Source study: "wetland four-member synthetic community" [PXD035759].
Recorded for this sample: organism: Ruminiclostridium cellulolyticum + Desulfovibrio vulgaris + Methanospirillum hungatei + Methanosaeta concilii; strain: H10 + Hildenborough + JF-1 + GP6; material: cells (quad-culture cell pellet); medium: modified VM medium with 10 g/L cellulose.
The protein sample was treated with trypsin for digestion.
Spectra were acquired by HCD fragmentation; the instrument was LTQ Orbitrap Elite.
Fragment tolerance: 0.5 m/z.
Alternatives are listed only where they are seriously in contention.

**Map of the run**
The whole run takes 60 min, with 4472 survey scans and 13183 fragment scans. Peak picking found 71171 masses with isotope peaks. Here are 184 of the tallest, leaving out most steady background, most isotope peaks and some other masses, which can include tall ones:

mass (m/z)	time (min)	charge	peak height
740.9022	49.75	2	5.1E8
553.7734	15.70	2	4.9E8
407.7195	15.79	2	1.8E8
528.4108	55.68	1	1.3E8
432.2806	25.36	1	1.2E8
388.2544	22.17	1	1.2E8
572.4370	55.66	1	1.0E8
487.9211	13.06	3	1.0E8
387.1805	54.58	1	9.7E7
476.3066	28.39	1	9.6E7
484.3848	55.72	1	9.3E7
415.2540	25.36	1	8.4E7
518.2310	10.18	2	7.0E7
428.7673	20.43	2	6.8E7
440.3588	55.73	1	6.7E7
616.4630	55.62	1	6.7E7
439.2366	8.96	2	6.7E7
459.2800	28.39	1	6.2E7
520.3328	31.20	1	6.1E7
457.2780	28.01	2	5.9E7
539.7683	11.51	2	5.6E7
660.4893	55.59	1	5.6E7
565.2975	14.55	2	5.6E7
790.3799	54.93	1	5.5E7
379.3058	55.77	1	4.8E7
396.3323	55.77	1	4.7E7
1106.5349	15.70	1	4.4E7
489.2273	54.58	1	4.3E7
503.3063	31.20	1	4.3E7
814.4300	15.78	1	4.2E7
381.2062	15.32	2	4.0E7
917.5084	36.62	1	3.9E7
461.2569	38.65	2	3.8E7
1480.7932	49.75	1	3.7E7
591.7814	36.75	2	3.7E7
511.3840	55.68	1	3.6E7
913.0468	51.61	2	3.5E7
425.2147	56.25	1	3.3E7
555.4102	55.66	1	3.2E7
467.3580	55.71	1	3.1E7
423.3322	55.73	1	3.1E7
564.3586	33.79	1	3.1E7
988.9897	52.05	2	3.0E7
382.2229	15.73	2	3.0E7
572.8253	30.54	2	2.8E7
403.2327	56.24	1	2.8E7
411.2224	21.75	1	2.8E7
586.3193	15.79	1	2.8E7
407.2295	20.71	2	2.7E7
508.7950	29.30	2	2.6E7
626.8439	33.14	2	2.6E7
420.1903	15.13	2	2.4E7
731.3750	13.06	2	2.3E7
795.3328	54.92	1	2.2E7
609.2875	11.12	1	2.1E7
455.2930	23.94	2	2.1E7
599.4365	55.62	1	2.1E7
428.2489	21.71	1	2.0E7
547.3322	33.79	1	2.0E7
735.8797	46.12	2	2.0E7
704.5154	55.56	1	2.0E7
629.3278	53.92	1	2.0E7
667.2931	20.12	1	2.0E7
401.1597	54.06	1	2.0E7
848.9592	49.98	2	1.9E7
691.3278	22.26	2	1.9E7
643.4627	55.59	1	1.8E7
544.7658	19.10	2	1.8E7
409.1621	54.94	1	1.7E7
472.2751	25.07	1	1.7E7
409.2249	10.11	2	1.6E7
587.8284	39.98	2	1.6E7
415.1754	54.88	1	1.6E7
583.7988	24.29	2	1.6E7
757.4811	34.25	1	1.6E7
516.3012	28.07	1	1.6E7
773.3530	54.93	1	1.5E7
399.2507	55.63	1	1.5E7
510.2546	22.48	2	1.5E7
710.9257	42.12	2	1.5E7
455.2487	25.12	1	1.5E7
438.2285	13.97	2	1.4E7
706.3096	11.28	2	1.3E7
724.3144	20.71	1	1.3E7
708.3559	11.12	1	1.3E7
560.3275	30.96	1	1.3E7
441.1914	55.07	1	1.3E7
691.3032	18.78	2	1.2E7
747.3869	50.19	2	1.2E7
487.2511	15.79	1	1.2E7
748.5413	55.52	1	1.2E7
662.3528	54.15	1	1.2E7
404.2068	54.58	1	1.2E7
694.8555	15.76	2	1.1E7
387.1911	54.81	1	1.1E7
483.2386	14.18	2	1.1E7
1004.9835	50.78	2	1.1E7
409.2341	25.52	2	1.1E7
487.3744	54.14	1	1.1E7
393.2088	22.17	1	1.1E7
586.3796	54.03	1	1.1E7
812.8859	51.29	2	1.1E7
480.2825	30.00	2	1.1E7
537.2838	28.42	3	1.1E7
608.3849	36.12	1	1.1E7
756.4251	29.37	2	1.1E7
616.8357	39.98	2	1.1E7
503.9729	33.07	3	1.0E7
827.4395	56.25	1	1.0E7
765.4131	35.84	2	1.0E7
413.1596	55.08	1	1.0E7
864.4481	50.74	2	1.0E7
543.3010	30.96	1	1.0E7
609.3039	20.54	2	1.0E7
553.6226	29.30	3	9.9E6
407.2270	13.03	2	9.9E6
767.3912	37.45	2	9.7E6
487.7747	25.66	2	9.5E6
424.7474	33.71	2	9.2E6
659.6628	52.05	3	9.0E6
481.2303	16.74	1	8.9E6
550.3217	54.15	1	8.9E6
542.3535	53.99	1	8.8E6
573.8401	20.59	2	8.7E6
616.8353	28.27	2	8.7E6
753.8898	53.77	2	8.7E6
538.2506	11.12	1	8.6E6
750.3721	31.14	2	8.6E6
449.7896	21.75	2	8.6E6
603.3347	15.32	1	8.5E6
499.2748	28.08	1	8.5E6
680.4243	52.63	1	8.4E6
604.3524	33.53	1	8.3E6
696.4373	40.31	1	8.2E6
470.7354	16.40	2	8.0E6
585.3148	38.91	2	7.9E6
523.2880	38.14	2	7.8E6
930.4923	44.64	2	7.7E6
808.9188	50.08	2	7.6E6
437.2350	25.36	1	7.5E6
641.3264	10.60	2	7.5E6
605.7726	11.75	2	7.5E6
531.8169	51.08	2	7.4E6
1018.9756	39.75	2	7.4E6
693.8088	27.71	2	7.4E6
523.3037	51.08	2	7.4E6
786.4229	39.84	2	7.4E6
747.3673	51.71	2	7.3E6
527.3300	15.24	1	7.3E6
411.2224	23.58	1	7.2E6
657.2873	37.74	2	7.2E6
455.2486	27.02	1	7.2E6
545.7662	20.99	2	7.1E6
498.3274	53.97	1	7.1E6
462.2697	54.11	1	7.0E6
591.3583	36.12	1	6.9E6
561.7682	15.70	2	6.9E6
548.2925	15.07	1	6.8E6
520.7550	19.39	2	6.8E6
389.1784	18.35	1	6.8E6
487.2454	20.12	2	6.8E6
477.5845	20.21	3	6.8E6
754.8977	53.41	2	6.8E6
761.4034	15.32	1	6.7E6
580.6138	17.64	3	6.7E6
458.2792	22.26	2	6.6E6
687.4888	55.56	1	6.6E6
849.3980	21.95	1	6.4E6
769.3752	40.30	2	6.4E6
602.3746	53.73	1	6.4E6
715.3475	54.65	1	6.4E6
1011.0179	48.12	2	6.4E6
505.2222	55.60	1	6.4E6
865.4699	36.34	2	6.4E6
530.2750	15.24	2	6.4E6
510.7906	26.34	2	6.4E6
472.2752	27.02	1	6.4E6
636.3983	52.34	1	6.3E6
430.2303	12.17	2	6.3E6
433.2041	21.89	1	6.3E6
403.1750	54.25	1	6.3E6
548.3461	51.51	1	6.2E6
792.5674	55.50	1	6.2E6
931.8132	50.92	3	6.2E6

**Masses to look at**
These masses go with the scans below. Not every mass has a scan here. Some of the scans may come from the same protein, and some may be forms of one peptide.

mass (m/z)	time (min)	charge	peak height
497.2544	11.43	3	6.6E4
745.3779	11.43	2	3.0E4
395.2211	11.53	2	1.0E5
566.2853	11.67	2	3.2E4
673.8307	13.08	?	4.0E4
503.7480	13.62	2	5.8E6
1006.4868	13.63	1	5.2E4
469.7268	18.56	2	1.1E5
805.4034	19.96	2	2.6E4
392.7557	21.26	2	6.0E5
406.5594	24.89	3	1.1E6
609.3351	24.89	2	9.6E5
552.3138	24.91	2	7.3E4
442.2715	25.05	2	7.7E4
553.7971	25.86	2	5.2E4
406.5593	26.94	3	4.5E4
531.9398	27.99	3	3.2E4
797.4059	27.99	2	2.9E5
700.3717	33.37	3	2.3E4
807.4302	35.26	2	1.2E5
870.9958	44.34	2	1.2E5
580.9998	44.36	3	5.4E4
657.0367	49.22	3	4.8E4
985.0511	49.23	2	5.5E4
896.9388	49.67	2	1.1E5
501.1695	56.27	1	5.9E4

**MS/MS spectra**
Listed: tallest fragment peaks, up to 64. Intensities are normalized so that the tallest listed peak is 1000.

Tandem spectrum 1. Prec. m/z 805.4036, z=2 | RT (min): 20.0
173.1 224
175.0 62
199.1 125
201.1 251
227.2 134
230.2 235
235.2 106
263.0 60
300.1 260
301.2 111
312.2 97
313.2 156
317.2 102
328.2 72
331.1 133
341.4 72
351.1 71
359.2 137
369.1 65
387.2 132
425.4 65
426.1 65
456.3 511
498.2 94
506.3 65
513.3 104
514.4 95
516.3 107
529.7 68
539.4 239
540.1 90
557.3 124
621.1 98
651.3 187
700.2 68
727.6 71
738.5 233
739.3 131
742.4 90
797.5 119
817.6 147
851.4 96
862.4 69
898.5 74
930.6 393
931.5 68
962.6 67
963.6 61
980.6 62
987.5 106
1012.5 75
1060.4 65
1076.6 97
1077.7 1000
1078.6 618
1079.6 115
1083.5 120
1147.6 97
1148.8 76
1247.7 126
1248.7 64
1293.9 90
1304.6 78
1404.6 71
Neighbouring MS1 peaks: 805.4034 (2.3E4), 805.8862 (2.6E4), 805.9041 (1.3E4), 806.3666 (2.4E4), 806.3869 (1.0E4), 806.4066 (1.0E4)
First choice: SIVYANTSNM(ox)PVAAR (prob. 0.90)
From: A-type ATP synthase subunit A (atpA, F4BZ02, Methanothrix soehngenii)
Assigned peaks: y1 = 175.0, y3 = 317.2, y5 = 513.3, y9 = 962.6, y10 = 1076.6, y11 = 1147.6, b2 = 201.1, b3 = 300.1, b5-H2O = 516.3, a2 = 173.1, a5 = 506.3, y11 13C = 1148.8

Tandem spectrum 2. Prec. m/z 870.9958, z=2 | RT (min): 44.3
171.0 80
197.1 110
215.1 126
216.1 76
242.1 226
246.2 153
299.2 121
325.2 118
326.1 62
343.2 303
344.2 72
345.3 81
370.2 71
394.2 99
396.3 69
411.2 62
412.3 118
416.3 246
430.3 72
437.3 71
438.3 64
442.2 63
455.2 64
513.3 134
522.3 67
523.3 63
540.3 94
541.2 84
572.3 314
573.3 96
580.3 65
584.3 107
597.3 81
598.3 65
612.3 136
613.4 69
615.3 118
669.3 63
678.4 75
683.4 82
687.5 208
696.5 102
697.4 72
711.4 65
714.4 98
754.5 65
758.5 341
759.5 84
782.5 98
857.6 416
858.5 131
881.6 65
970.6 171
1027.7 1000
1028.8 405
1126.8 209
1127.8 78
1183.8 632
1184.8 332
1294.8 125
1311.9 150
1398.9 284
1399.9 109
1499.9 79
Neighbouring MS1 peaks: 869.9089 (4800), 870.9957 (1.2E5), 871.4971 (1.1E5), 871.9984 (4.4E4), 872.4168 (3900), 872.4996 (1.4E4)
First choice: GALTSQGVGIVADGVAVVK (prob. 0.99)
From: Band 7 protein (Ccel_1382, B8I1D8)
Assigned peaks: y2 = 246.2, y3 = 345.3, y4 = 416.3, y6 = 572.3, y7 = 687.5, y8 = 758.5, y9 = 857.6, y10 = 970.6, y11 = 1027.7, y12 = 1126.8, y13 = 1183.8, y14 = 1311.9, y15 = 1398.9, y16 = 1499.9, b3 = 242.1, b4 = 343.2, b5 = 430.3, b7 = 615.3, b8 = 714.4, y14-NH3 = 1294.8, b4-H2O = 325.2, b5-H2O = 412.3, b6-H2O = 540.3, b7-H2O = 597.3, b8-H2O = 696.5, b9-NH3 = 754.5, y6 13C = 573.3, y8 13C = 759.5, y9 13C = 858.5, y11 13C = 1028.8, y12 13C = 1127.8, y13 13C = 1184.8, y15 13C = 1399.9

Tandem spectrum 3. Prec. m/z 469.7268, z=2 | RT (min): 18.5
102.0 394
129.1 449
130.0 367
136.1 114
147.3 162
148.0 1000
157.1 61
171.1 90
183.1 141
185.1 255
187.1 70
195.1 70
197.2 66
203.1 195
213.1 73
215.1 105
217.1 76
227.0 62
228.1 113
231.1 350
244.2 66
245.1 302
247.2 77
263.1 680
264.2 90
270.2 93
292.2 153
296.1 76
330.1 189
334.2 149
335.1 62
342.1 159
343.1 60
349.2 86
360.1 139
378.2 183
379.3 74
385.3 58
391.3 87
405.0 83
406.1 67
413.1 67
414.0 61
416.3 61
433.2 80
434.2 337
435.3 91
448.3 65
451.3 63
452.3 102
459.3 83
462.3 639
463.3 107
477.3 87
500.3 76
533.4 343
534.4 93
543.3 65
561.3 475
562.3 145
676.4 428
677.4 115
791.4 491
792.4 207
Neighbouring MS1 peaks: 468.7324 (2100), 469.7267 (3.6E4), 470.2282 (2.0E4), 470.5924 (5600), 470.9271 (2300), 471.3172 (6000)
First choice: KYGIVDN(deam)E (prob. 0.99)
From: Large ribosomal subunit protein bL31 (rpmE, B8I1M9)
Assigned peaks: y1 = 148.0, y2 = 263.1, y3 = 378.2, y4 = 477.3, b2 = 292.2, b3 = 349.2, b4 = 462.3, b5 = 561.3, b6 = 676.4, b7 = 791.4, y2-H2O = 245.1, y3-H2O = 360.1, b5-H2O = 543.3, imm Y = 136.1, b4 13C = 463.3, b5 13C = 562.3, b6 13C = 677.4

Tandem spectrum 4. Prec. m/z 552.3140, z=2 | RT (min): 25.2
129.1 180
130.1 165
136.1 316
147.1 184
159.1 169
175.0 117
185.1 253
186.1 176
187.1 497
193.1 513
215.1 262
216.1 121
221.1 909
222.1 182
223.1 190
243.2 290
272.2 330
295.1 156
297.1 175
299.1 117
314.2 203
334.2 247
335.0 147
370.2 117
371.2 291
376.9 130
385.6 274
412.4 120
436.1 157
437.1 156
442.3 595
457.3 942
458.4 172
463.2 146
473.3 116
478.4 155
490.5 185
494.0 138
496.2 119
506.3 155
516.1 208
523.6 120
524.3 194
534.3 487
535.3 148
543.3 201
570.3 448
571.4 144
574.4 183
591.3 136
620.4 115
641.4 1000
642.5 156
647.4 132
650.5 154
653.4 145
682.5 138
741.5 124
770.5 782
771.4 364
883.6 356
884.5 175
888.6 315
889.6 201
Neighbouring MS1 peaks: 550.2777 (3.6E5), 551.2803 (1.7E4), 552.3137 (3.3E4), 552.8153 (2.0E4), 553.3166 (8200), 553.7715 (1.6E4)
First choice: GYLEALGKPR (prob. 0.99)
From: Band 7 protein (Ccel_1382, B8I1D8)
Assigned peaks: y1 = 175.0, y2 = 272.2, y4 = 457.3, y5 = 570.3, y6 = 641.4, y7 = 770.5, y8 = 883.6, y8++ = 442.3, b2 = 221.1, b3 = 334.2, b4 = 463.2, b5 = 534.3, b6 = 647.4, a2 = 193.1, a5 = 506.3, parent-H2O++ = 543.3, imm Y = 136.1, y4 13C = 458.4, b5 13C = 535.3, y5 13C = 571.4, y6 13C = 642.5, y7 13C = 771.4, y8 13C = 884.5

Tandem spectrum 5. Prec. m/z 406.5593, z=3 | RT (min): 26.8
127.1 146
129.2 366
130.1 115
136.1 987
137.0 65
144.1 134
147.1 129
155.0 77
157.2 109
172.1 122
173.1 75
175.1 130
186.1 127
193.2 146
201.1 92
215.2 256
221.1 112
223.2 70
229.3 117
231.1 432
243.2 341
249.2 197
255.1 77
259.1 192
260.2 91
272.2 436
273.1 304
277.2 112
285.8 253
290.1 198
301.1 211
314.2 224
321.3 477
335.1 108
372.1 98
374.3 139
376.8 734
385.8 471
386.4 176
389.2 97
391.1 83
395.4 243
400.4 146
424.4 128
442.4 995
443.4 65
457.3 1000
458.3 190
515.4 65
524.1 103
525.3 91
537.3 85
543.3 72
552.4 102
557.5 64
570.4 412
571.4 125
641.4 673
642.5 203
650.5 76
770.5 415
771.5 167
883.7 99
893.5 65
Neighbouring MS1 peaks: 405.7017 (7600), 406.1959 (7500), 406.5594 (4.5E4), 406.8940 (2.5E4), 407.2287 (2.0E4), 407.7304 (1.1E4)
Relative to scan 4, this peptide measures about 114.04 Da heavier. Shared peaks include that scan's y1, y2, y4, y5, y6, y7, y8 and y8++. Moved by the same mass: scan 4's b2 to 335.1 (b3 here).
First choice: NGYLEALGKPR (prob. 0.99)
From: Band 7 protein (Ccel_1382, B8I1D8)
Assigned peaks: y1 = 175.1, y2 = 272.2, y3 = 400.4, y4 = 457.3, y4++ = 229.3, y5 = 570.4, y5++ = 285.8, y6 = 641.4, y6++ = 321.3, y7 = 770.5, y7++ = 385.8, y8 = 883.7, y8++ = 442.4, y9++ = 524.1, y10++ = 552.4, b2 = 172.1, b3 = 335.1, y2-NH3 = 255.1, y10-H2O++ = 543.3, b2-NH3 = 155.0, a2 = 144.1, imm Y = 136.1, y4 13C = 458.3, y5 13C = 571.4, y6 13C = 642.5, y7 13C = 771.5

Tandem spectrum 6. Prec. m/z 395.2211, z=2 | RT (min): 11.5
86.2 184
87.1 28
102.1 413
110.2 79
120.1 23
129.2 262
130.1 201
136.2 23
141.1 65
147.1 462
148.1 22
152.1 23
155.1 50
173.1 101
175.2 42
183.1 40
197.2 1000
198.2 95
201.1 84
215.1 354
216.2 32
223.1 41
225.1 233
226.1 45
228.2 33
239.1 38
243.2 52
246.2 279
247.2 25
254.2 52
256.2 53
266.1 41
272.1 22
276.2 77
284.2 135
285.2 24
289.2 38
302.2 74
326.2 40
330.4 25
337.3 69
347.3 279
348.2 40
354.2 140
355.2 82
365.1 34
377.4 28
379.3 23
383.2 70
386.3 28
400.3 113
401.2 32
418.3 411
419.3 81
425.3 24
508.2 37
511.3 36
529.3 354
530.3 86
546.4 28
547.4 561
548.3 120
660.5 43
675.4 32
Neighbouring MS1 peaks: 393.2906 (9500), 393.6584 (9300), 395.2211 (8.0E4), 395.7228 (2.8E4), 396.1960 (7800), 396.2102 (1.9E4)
First choice: ELEATVK (prob. 0.99)
From: Band 7 protein (Ccel_1382, B8I1D8)
Assigned peaks: y1 = 147.1, y2 = 246.2, y3 = 347.3, y4 = 418.3, y5 = 547.4, b2 = 243.2, y1-H2O = 129.2, y2-H2O = 228.2, y4-H2O = 400.3, b2-H2O = 225.1, b3-H2O = 354.2, b4-H2O = 425.3, a1 = 102.1, a2 = 215.1, imm L/I = 86.2, y4 13C = 419.3, y5 13C = 548.3

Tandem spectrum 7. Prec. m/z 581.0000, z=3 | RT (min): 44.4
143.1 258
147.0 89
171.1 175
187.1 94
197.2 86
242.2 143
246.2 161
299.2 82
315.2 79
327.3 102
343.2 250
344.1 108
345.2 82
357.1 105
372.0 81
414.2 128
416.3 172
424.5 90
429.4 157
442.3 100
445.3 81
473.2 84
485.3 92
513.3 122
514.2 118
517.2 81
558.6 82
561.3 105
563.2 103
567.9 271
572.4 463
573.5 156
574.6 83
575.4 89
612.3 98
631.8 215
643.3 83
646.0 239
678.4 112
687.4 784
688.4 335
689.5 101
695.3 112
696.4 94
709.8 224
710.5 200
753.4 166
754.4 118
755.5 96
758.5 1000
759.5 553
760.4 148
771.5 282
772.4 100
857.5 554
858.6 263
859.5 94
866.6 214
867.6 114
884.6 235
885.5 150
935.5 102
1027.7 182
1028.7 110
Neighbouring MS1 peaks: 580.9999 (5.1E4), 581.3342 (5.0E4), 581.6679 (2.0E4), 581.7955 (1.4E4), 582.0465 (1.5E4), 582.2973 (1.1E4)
Same neutral mass as scan 2, in a different charge state and at about the same time. The peaks in common include scan 2's b4, y2, y4, y6, y7, y8, y9 and y11.
First choice: GALTSQGVGIVADGVAVVK (prob. 0.99)
From: Band 7 protein (Ccel_1382, B8I1D8)
Assigned peaks: y1 = 147.0, y2 = 246.2, y4 = 416.3, y6 = 572.4, y7 = 687.4, y8 = 758.5, y9 = 857.5, y9++ = 429.4, y11 = 1027.7, b3 = 242.2, b4 = 343.2, b9 = 771.5, b10 = 884.6, y3-H2O = 327.3, b9-H2O = 753.4, a4 = 315.2, y6 13C = 573.5, y7 13C = 688.4, y8 13C = 759.5, b9 13C = 772.4, y9 13C = 858.6, b10 13C = 885.5, y11 13C = 1028.7

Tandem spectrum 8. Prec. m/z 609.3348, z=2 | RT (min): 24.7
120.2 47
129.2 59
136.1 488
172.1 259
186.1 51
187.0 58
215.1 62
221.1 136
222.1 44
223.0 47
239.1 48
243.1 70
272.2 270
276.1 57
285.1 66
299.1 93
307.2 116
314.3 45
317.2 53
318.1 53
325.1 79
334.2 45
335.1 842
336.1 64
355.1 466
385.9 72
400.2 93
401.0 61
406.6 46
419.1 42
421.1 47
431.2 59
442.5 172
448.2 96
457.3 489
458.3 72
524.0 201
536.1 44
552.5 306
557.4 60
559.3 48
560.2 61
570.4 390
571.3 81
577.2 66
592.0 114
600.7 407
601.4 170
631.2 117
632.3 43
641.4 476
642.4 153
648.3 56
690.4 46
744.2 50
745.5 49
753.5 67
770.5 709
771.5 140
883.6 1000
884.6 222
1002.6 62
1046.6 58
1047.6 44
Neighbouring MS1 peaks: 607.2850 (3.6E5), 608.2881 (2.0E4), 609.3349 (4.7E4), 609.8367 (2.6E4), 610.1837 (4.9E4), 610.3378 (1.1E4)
The same neutral mass as scan 5, in a different charge state, but 2 min earlier. The peaks in common include that scan's y5, y6, y7, y7++, y8, y8++, y9++ and y10++.
First choice: NGYLEALGKPR (prob. 0.99)
From: Band 7 protein (Ccel_1382, B8I1D8)
Assigned peaks: y2 = 272.2, y3 = 400.2, y4 = 457.3, y5 = 570.4, y6 = 641.4, y7 = 770.5, y7++ = 385.9, y8 = 883.6, y8++ = 442.5, y9 = 1046.6, y9++ = 524.0, y10++ = 552.5, b2 = 172.1, b3 = 335.1, b4 = 448.2, b5 = 577.2, b6 = 648.3, b3-H2O = 317.2, b3-NH3 = 318.1, b4-NH3 = 431.2, b5-H2O = 559.3, b5-NH3 = 560.2, b6-NH3 = 631.2, a3 = 307.2, parent-H2O++ = 600.7, imm Y = 136.1, y4 13C = 458.3, y5 13C = 571.3, b6-NH3 13C = 632.3, y6 13C = 642.4, y7 13C = 771.5, y8 13C = 884.6, y9 13C = 1047.6

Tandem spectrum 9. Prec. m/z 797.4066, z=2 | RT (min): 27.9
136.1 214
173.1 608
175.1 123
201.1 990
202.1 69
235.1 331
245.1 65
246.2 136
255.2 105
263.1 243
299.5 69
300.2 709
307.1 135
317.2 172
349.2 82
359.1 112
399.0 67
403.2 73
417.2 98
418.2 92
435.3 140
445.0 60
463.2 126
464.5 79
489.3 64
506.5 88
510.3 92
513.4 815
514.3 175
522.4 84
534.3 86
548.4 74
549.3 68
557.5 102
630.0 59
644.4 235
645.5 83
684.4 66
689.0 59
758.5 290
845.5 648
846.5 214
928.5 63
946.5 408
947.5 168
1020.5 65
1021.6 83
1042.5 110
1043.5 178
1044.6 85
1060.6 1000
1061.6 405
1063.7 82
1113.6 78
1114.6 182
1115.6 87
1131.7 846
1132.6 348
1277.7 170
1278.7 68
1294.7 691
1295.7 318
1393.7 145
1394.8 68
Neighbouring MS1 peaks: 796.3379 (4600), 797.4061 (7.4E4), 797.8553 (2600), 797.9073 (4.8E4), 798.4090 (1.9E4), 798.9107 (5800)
Against scan 1, this peptide measures about 15.99 Da lighter. Shared peaks include scan 1's b2, b3, y1, y3 and y5. Shifted by that mass: that scan's y9 to 946.5, y10 to 1060.6, y11 to 1131.7.
First choice: SIVYANTSNMPVAAR (prob. 0.99)
From: A-type ATP synthase subunit A (atpA, F4BZ02, Methanothrix soehngenii)
Assigned peaks: y1 = 175.1, y2 = 246.2, y3 = 317.2, y5 = 513.4, y6 = 644.4, y7 = 758.5, y8 = 845.5, y9 = 946.5, y10 = 1060.6, y11 = 1131.7, y12 = 1294.7, y13 = 1393.7, b2 = 201.1, b3 = 300.2, b4 = 463.2, b5 = 534.3, b12 = 1277.7, y9-H2O = 928.5, y10-H2O = 1042.5, y10-NH3 = 1043.5, y11-H2O = 1113.6, y11-NH3 = 1114.6, y11-H2O++ = 557.5, a2 = 173.1, a4 = 435.3, imm Y = 136.1, y5 13C = 514.3, y6 13C = 645.5, y8 13C = 846.5, y9 13C = 947.5, y10-NH3 13C = 1044.6, y10 13C = 1061.6, y11-NH3 13C = 1115.6, y11 13C = 1132.6, b12 13C = 1278.7, y12 13C = 1295.7, y13 13C = 1394.8

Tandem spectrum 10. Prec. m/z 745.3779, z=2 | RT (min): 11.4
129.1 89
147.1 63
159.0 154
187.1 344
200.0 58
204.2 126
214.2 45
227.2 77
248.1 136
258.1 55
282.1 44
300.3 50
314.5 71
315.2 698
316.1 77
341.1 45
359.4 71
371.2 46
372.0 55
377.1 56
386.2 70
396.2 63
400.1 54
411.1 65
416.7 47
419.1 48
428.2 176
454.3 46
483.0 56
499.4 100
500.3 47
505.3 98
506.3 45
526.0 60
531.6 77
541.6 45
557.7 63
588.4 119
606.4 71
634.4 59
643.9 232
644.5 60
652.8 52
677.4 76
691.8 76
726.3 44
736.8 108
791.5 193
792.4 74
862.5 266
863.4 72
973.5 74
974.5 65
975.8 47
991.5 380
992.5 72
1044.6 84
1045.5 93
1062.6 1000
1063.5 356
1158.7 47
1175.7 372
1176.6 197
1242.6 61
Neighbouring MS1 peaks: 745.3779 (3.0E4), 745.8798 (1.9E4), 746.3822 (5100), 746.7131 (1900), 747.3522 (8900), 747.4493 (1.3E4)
First choice: DAQIAEANATKETK (prob. 0.99)
From: Band 7 protein (Ccel_1382, B8I1D8)
Assigned peaks: y1 = 147.1, y2 = 248.1, y3 = 377.1, y4 = 505.3, y5 = 606.4, y6 = 677.4, y7 = 791.5, y7++ = 396.2, y8 = 862.5, y9 = 991.5, y10 = 1062.6, y11 = 1175.7, b2 = 187.1, b3 = 315.2, b4 = 428.2, b5 = 499.4, b12 = 1242.6, y1-H2O = 129.1, y9-H2O = 973.5, y10-H2O = 1044.6, y10-NH3 = 1045.5, y11-NH3 = 1158.7, a2 = 159.0, y11++ or y5-H2O = 588.4, y4 13C = 506.3, y7 13C = 792.4, y8 13C = 863.4, y9 13C = 992.5, y10 13C = 1063.5, y11 13C = 1176.6

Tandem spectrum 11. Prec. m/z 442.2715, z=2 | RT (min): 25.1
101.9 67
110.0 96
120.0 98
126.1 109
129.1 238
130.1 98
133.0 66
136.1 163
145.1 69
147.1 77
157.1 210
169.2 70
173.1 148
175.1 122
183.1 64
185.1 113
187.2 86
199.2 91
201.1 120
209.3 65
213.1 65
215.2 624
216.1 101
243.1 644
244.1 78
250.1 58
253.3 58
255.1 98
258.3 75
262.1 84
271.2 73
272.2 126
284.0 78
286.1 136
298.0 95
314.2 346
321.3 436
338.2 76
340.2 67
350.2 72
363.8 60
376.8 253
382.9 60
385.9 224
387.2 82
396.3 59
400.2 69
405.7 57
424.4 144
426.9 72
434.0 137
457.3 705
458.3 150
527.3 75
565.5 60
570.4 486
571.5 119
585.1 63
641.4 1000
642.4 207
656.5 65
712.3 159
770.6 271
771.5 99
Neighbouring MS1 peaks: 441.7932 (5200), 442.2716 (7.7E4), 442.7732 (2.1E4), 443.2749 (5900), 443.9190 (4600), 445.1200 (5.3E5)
Relative to scan 4, the neutral mass is about 220.08 Da lighter. Recurring here: scan 4's y1, y2, y4, y5, y6 and y7. Shifted by that mass: that scan's b4 to 243.1 (b2 here), b5 to 314.2 (b3 here).
First choice: LEALGKPR (prob. 0.99)
From: Band 7 protein (Ccel_1382, B8I1D8)
Assigned peaks: y1 = 175.1, y2 = 272.2, y3 = 400.2, y4 = 457.3, y5 = 570.4, y6 = 641.4, y6++ = 321.3, y7 = 770.6, y7++ = 385.9, b2 = 243.1, b3 = 314.2, y1-H2O = 157.1, a2 = 215.2, y4 13C = 458.3, y5 13C = 571.5, y6 13C = 642.4, y7 13C = 771.5

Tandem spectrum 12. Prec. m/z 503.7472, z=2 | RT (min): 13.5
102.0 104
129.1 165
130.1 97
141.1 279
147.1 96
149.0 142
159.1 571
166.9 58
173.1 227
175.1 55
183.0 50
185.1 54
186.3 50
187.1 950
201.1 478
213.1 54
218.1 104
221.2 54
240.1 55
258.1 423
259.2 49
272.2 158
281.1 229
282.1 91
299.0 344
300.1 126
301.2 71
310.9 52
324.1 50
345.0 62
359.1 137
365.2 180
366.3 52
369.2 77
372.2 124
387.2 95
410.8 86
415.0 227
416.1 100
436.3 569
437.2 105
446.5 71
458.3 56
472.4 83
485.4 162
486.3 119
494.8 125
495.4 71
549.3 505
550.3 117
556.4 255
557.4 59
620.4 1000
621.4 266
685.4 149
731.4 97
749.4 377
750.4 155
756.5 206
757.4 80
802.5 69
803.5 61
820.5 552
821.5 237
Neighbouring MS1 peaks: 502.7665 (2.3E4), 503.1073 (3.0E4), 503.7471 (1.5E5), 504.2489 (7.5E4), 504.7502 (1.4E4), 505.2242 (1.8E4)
First choice: GEAEALAM(ox)AK (prob. 0.99)
From: Band 7 protein (Ccel_1382, B8I1D8)
Assigned peaks: y1 = 147.1, y2 = 218.1, y3 = 365.2, y4 = 436.3, y5 = 549.3, y6 = 620.4, y6++ = 310.9, y7 = 749.4, y8 = 820.5, y8++ = 410.8, b2 = 187.1, b3 = 258.1, b4 = 387.2, b5 = 458.3, y1-H2O = 129.1, y2-NH3 = 201.1, y7-H2O = 731.4, y8-H2O = 802.5, b3-H2O = 240.1, b4-H2O = 369.2, a2 = 159.1, a4 = 359.1, parent-H2O++ = 494.8, y3 13C = 366.3, y4 13C = 437.2, y5 13C = 550.3, y6 13C = 621.4, y7 13C = 750.4, y8 13C = 821.5

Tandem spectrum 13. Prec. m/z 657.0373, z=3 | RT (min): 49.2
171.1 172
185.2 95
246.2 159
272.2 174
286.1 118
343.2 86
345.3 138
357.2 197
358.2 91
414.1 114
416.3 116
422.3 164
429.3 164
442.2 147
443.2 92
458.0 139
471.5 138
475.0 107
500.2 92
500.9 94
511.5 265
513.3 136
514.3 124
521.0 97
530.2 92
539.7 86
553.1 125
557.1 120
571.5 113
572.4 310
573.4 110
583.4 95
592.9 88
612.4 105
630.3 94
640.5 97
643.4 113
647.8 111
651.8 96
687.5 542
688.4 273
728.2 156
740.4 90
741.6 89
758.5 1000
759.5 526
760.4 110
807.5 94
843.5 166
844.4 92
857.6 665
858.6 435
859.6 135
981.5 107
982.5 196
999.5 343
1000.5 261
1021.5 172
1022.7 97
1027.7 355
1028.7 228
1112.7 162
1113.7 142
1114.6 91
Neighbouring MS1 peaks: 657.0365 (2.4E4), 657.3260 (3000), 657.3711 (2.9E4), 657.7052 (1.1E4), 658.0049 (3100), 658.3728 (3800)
Against scan 7, this peptide measures about 228.11 Da heavier. Shared peaks include that scan's y2, y4, y6, y7, y8, y9, y9++ and y11. Shifted by that mass: scan 7's b4 to 571.5 (b6 here), b9 to 999.5 (b11 here), b10 to 1112.7 (b12 here).
First choice: IDGALTSQGVGIVADGVAVVK (prob. 0.99)
From: Band 7 protein (Ccel_1382, B8I1D8)
Assigned peaks: y2 = 246.2, y3 = 345.3, y4 = 416.3, y6 = 572.4, y7 = 687.5, y8 = 758.5, y9 = 857.6, y9++ = 429.3, y11 = 1027.7, b4 = 357.2, b6 = 571.5, b9 = 843.5, b11 = 999.5, b12 = 1112.7, b12++ = 557.1, b16++ = 728.2, b11-H2O = 981.5, y6 13C = 573.4, y7 13C = 688.4, y8 13C = 759.5, b9 13C = 844.4, y9 13C = 858.6, b11 13C = 1000.5, y11 13C = 1028.7, b12 13C = 1113.7

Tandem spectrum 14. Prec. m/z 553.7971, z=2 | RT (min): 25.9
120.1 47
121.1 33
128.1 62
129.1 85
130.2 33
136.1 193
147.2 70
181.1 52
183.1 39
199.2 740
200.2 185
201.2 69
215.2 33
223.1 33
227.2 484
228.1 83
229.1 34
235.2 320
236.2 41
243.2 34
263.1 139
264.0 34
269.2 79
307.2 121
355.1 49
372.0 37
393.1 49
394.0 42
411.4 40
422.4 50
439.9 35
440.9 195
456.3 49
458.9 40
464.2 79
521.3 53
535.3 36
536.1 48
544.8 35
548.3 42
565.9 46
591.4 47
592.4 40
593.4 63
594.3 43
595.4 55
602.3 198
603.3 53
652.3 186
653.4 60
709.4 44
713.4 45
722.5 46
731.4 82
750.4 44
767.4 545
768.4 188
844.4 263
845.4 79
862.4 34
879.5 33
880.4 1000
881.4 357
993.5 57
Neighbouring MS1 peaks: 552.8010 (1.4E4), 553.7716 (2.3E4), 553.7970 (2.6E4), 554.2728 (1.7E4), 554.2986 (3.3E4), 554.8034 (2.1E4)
First choice: IILDGMSTTR (prob. 0.99)
From: RNA methyltransferase, TrmH family, group 3 (Ccel_3320, B8I153)
Assigned peaks: y4 = 464.2, y5 = 595.4, y6 = 652.3, y7 = 767.4, y8 = 880.4, y8++ = 440.9, y9 = 993.5, b2 = 227.2, y7-NH3 = 750.4, y8-H2O = 862.4, a2 = 199.2, parent-H2O++ = 544.8, y6 13C = 653.4, y7 13C = 768.4, y8 13C = 881.4

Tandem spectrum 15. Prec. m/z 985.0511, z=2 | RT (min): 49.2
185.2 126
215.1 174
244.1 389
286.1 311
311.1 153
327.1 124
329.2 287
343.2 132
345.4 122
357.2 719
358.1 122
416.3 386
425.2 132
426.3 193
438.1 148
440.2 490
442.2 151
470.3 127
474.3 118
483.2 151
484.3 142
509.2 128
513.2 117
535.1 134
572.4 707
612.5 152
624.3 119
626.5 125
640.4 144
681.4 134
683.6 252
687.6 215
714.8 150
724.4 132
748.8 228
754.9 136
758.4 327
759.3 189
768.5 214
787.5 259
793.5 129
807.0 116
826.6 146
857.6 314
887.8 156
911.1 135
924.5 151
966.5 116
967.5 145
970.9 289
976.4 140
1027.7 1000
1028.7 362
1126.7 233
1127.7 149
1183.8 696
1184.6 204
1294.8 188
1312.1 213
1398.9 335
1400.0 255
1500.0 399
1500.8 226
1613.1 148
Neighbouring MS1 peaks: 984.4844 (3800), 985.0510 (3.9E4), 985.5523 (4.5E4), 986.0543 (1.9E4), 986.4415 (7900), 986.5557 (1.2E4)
The same neutral mass as scan 13, at another charge and at about the same time. Shared peaks include scan 13's b4, y3, y4, y6, y7, y8, y9 and y11.
First choice: IDGALTSQGVGIVADGVAVVK (prob. 0.99)
From: Band 7 protein (Ccel_1382, B8I1D8)
Assigned peaks: y3 = 345.4, y4 = 416.3, y6 = 572.4, y7 = 687.6, y8 = 758.4, y9 = 857.6, y11 = 1027.7, y12 = 1126.7, y13 = 1183.8, y15 = 1398.9, y16 = 1500.0, y17 = 1613.1, y17++ = 807.0, b3 = 286.1, b4 = 357.2, b5 = 470.3, y14-NH3 = 1294.8, b7-H2O = 640.4, b8-H2O = 768.5, b10-H2O = 924.5, a4 = 329.2, parent-H2O++ = 976.4, b4 13C = 358.1, y8 13C = 759.3, y11 13C = 1028.7, y12 13C = 1127.7, y13 13C = 1184.6, y15 13C = 1400.0, y16 13C = 1500.8

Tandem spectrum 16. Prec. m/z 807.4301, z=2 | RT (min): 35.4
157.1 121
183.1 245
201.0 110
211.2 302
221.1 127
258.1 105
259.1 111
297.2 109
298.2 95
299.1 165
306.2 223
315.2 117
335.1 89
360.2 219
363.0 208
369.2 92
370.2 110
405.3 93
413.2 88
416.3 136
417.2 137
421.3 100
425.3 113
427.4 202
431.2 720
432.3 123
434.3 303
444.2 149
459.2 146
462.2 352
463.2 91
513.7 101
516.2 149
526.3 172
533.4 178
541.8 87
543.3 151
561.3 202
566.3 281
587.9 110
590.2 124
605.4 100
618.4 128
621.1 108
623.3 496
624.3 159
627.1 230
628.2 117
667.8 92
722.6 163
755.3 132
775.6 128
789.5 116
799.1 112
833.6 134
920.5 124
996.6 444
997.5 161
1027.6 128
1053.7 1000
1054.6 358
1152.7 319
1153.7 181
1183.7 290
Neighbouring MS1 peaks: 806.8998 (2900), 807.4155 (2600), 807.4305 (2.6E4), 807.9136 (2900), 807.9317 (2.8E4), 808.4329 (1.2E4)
First choice: GVTGFVGPGSKPVPLSD (prob. 0.99)
From: Transcription termination/antitermination protein NusG (nusG, B8I5B4)
Assigned peaks: y2 = 221.1, y4 = 431.2, y7 = 755.3, y10 = 996.6, y11 = 1053.7, y12 = 1152.7, b2 = 157.1, b3 = 258.1, b4 = 315.2, b5 = 462.2, b6 = 561.3, b7 = 618.4, b13 = 1183.7, b4-H2O = 297.2, b5-H2O = 444.2, b6-H2O = 543.3, a5 = 434.3, a6 = 533.4, y4 13C = 432.3, b5 13C = 463.2, y10 13C = 997.5, y11 13C = 1054.6, y12 13C = 1153.7

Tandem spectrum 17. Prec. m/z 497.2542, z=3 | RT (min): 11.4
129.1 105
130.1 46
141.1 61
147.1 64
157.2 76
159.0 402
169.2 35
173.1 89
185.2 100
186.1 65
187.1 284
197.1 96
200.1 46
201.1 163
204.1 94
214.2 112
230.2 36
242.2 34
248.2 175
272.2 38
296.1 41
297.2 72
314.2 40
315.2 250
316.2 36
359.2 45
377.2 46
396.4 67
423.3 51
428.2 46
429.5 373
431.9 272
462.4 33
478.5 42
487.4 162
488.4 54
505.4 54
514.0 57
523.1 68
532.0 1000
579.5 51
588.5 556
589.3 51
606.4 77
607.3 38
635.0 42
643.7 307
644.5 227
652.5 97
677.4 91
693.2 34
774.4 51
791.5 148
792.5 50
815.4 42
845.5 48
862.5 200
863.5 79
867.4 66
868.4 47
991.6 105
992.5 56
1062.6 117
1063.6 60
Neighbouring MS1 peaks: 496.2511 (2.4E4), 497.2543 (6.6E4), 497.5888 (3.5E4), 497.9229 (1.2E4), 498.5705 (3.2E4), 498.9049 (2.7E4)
The same neutral mass as scan 10, in a different charge state and at about the same time. The peaks in common include that scan's y4, y5, y6, y7, y7++, y8, y9 and y10.
First choice: DAQIAEANATKETK (prob. 0.99)
From: Band 7 protein (Ccel_1382, B8I1D8)
Assigned peaks: y1 = 147.1, y2 = 248.2, y3 = 377.2, y4 = 505.4, y5 = 606.4, y6 = 677.4, y7 = 791.5, y7++ = 396.4, y8 = 862.5, y8++ = 431.9, y9 = 991.6, y10 = 1062.6, y10++ = 532.0, y11++ = 588.5, y12++ = 652.5, b2 = 187.1, b3 = 315.2, b4 = 428.2, y1-H2O = 129.1, y2-H2O = 230.2, y3-H2O = 359.2, y7-NH3 = 774.4, y8-NH3 = 845.5, y12-H2O+++ = 429.5, b2-H2O = 169.2, b3-H2O = 297.2, b9-NH3 = 867.4, a2 = 159.0, y9-H2O++ or y4-H2O = 487.4, y5 13C = 607.3, y7 13C = 792.5, y8 13C = 863.5, b9-NH3 13C = 868.4, y9 13C = 992.5, y10 13C = 1063.6

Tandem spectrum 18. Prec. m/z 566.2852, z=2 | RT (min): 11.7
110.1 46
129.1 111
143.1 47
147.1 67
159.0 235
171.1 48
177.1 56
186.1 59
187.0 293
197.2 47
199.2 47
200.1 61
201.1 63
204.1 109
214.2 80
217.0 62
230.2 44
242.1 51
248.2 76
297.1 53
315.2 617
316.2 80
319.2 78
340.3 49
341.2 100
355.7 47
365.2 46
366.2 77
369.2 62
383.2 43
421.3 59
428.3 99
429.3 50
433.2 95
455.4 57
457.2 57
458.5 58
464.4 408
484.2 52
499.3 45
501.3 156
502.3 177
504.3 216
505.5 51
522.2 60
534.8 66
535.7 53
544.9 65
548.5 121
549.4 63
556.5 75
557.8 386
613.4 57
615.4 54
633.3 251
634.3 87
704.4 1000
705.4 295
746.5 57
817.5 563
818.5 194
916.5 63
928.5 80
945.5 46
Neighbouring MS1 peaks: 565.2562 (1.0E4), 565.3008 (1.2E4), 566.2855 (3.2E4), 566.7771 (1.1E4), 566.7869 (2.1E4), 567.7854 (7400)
Relative to scan 17, the neutral mass is about 358.18 Da lighter. The peaks in common include that scan's b2, b3, b4, y1 and y2. Shifted by that mass: scan 17's y6 to 319.2 (y3 here), y7 to 433.2 (y4 here), y8 to 504.3 (y5 here), y9 to 633.3 (y6 here), y10 to 704.4 (y7 here).
First choice: DAQIAEANATK (prob. 0.99)
From: Band 7 protein (Ccel_1382, B8I1D8)
Assigned peaks: y1 = 147.1, y2 = 248.2, y3 = 319.2, y4 = 433.2, y5 = 504.3, y6 = 633.3, y7 = 704.4, y8 = 817.5, y9 = 945.5, b2 = 187.0, b3 = 315.2, b4 = 428.3, b5 = 499.3, y1-H2O = 129.1, y2-H2O = 230.2, y6-H2O = 615.4, y9-NH3 = 928.5, y9-H2O++ = 464.4, b3-H2O = 297.1, a2 = 159.0, y5 13C = 505.5, y6 13C = 634.3, y7 13C = 705.4, y8 13C = 818.5

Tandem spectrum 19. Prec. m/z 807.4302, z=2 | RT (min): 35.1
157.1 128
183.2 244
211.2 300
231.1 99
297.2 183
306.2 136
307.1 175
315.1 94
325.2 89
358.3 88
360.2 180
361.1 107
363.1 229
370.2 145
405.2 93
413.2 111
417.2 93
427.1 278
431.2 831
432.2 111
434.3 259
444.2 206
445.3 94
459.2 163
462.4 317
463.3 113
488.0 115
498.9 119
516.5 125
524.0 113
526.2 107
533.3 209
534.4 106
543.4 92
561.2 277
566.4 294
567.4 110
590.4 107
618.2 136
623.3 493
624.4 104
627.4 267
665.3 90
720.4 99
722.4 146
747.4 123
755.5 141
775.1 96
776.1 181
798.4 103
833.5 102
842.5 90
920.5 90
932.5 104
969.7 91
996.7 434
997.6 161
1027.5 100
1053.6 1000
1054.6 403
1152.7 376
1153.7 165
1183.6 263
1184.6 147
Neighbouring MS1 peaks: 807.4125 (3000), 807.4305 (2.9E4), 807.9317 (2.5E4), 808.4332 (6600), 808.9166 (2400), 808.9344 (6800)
The same precursor as scan 16 and at about the same time. Shared peaks include that scan's b6, b7, b13, y4, y7, y10, y11 and y12.
First choice: GVTGFVGPGSKPVPLSD (prob. 0.99)
From: Transcription termination/antitermination protein NusG (nusG, B8I5B4)
Assigned peaks: y4 = 431.2, y6 = 627.4, y7 = 755.5, y8 = 842.5, y10 = 996.7, y10++ = 498.9, y11 = 1053.6, y12 = 1152.7, b2 = 157.1, b4 = 315.1, b5 = 462.4, b6 = 561.2, b7 = 618.2, b13 = 1183.6, y4-H2O = 413.2, b4-H2O = 297.2, b5-H2O = 444.2, b6-H2O = 543.4, a5 = 434.3, a6 = 533.3, a7 = 590.4, parent-H2O++ = 798.4, y4 13C = 432.2, b5 13C = 463.3, y10 13C = 997.6, y11 13C = 1054.6, y12 13C = 1153.7, b13 13C = 1184.6

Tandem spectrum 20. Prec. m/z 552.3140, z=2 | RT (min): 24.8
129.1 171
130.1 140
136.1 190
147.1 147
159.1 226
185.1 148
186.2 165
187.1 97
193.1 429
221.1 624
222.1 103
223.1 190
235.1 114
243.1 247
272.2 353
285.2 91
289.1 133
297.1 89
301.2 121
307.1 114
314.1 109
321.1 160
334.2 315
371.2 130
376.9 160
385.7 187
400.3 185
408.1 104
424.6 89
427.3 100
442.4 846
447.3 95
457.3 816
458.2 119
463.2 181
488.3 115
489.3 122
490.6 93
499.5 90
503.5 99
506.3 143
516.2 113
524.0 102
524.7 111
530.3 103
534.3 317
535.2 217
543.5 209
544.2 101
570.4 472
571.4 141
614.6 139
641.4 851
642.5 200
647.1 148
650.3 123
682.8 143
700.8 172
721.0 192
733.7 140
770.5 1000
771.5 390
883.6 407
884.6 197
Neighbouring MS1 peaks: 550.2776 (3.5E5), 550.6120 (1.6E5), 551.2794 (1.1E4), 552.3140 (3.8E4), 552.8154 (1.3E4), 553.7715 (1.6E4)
Same precursor as scan 4 and at about the same time. Shared peaks include that scan's b5, y2, y4, y5, y6, y7, y8 and y8++.
First choice: GYLEALGKPR (prob. 0.99)
From: Band 7 protein (Ccel_1382, B8I1D8)
Assigned peaks: y2 = 272.2, y3 = 400.3, y4 = 457.3, y5 = 570.4, y6 = 641.4, y7 = 770.5, y7++ = 385.7, y8 = 883.6, y8++ = 442.4, y9++ = 524.0, b2 = 221.1, b3 = 334.2, b4 = 463.2, b5 = 534.3, b5-H2O = 516.2, a2 = 193.1, parent-H2O++ = 543.5, imm Y = 136.1, y4 13C = 458.2, y5 13C = 571.4, y6 13C = 642.5, y7 13C = 771.5, y8 13C = 884.6

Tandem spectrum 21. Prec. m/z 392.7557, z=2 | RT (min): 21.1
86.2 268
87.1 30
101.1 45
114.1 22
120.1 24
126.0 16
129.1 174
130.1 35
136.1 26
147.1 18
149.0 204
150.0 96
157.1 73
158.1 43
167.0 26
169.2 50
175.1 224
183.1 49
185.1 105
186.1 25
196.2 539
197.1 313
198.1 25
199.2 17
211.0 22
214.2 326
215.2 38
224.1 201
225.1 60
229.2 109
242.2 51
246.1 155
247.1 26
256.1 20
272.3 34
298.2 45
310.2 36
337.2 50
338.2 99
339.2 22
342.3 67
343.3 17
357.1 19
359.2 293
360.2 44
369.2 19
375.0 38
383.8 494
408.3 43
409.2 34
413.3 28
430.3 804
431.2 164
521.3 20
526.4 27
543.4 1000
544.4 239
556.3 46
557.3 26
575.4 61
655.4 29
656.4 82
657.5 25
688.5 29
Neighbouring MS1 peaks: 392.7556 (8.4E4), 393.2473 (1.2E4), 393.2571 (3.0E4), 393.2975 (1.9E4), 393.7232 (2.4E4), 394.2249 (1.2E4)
First choice: QIIALAR (prob. 0.95)
From: RNA methyltransferase, TrmH family, group 3 (Ccel_3320, B8I153)
Assigned peaks: y1 = 175.1, y2 = 246.1, y3 = 359.2, y4 = 430.3, y5 = 543.4, y6 = 656.4, b2 = 242.2, y1-H2O = 157.1, y2-NH3 = 229.2, y3-NH3 = 342.3, y4-NH3 = 413.3, y5-NH3 = 526.4, b2-H2O = 224.1, b3-H2O = 337.2, b3-NH3 = 338.2, b4-H2O = 408.3, b5-H2O = 521.3, a1 = 101.1, a2 = 214.2, parent-H2O++ = 383.8, imm L/I = 86.2, y3 13C = 360.2, y4 13C = 431.2, y5 13C = 544.4, y6 13C = 657.5

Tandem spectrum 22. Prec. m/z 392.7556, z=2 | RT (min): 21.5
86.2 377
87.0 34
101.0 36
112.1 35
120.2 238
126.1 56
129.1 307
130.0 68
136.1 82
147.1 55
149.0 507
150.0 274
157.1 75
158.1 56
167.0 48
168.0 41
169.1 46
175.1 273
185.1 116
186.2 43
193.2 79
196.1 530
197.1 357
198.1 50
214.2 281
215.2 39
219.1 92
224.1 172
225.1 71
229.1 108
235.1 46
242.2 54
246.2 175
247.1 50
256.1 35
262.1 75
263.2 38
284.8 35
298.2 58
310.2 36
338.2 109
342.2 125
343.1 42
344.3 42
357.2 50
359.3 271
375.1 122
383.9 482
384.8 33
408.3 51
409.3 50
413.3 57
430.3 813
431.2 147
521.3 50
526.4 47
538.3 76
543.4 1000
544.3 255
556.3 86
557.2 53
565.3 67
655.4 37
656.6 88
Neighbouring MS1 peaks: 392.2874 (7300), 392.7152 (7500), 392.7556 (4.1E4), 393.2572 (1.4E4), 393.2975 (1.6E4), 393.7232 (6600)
The same precursor as scan 21 and at about the same time. Recurring here: scan 21's b2, y1, y2, y3, y4 and y5.
First choice: QIIALAR (prob. 0.95)
From: RNA methyltransferase, TrmH family, group 3 (Ccel_3320, B8I153)
Assigned peaks: y1 = 175.1, y2 = 246.2, y3 = 359.3, y4 = 430.3, y5 = 543.4, b2 = 242.2, y2-NH3 = 229.1, y3-NH3 = 342.2, y4-NH3 = 413.3, y5-NH3 = 526.4, b2-H2O = 224.1, b3-NH3 = 338.2, b4-H2O = 408.3, b5-H2O = 521.3, a2 = 214.2, parent-H2O++ = 383.9, imm L/I = 86.2, y4 13C = 431.2, y5 13C = 544.3

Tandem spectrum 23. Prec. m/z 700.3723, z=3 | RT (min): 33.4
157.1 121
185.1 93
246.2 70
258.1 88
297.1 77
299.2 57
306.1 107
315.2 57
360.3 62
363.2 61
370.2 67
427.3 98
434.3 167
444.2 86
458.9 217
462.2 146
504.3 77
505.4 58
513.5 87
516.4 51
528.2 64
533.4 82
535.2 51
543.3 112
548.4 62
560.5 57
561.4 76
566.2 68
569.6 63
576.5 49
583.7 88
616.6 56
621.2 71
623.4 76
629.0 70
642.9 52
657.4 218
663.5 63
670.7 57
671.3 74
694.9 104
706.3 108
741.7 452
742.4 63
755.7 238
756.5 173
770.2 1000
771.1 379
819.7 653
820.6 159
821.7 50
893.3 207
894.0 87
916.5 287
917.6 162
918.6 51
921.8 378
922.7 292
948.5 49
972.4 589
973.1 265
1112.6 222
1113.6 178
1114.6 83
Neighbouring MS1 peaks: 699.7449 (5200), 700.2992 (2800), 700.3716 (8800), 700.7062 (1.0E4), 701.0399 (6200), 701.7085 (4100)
Compared with scan 19, the neutral mass is about 485.25 Da heavier. Shared peaks include that scan's b2, b4, b5 and b6. Moved by the same mass, divided by the ion's charge: that scan's y4 to 916.5 (y8 here), y6 to 1112.6 (y10 here), y10++ to 741.7 (y14++ here).
First choice: GVTGFVGPGSKPVPLSDEEVK (prob. 0.99)
From: Transcription termination/antitermination protein NusG (nusG, B8I5B4)
Assigned peaks: y2 = 246.2, y4 = 504.3, y6 = 706.3, y8 = 916.5, y8++ = 458.9, y10 = 1112.6, y14++ = 741.7, y15++ = 770.2, y16++ = 819.7, y17++ = 893.3, y18++ = 921.8, y19++ = 972.4, b2 = 157.1, b3 = 258.1, b4 = 315.2, b5 = 462.2, b6 = 561.4, b4-H2O = 297.1, b5-H2O = 444.2, a5 = 434.3, y8 13C = 917.6, y10 13C = 1113.6

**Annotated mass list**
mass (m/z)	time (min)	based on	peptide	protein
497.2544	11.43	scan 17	DAQIAEANATKETK	Band 7 protein (B8I1D8)
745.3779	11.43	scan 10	DAQIAEANATKETK	Band 7 protein (B8I1D8)
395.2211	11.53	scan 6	ELEATVK	Band 7 protein (B8I1D8)
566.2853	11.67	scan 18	DAQIAEANATK	Band 7 protein (B8I1D8)
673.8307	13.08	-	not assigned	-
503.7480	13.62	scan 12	GEAEALAM(ox)AK	Band 7 protein (B8I1D8)
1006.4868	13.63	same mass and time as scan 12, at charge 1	GEAEALAM(ox)AK	Band 7 protein (B8I1D8)
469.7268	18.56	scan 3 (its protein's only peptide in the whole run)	KYGIVDN(deam)E	rpmE (rests on one peptide)
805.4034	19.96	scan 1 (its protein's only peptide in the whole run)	SIVYANTSNM(ox)PVAAR	atpA (rests on one peptide)
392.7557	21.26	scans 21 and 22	QIIALAR	RNA methyltransferase, TrmH family, group 3 (B8I153)
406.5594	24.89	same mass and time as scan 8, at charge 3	NGYLEALGKPR	Band 7 protein (B8I1D8)
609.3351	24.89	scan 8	NGYLEALGKPR	Band 7 protein (B8I1D8)
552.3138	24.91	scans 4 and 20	GYLEALGKPR	Band 7 protein (B8I1D8)
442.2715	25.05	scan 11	LEALGKPR	Band 7 protein (B8I1D8)
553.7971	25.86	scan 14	IILDGMSTTR	RNA methyltransferase, TrmH family, group 3 (B8I153)
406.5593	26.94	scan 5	NGYLEALGKPR	Band 7 protein (B8I1D8)
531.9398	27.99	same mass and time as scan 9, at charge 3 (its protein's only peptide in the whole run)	SIVYANTSNMPVAAR	atpA (rests on one peptide)
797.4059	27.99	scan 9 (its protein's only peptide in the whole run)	SIVYANTSNMPVAAR	atpA (rests on one peptide)
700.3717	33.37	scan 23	GVTGFVGPGSKPVPLSDEEVK	nusG
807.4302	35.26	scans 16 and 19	GVTGFVGPGSKPVPLSD	nusG
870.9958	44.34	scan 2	GALTSQGVGIVADGVAVVK	Band 7 protein (B8I1D8)
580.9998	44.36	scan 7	GALTSQGVGIVADGVAVVK	Band 7 protein (B8I1D8)
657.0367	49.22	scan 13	IDGALTSQGVGIVADGVAVVK	Band 7 protein (B8I1D8)
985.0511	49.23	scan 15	IDGALTSQGVGIVADGVAVVK	Band 7 protein (B8I1D8)
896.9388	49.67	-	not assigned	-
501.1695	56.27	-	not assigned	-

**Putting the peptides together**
- Scans 2, 4, 5, 6, 7, 8, 10, 11, 12, 13, 15, 17, 18 and 20: 9 peptides of Band 7 protein (Ccel_1382, B8I1D8). These scans cover residues 75-95, 185-195, 202-215, 305-311 and 369-378 of its 475 residues.
- Scans 14, 21 and 22: 2 peptides of RNA methyltransferase, TrmH family, group 3 (Ccel_3320, B8I153). These scans cover residues 108-114 and 126-135 of its 315 residues.
- Scans 16, 19 and 23: 2 peptides of Transcription termination/antitermination protein NusG (nusG, B8I5B4). These scans cover residues 86-106 of its 172 residues.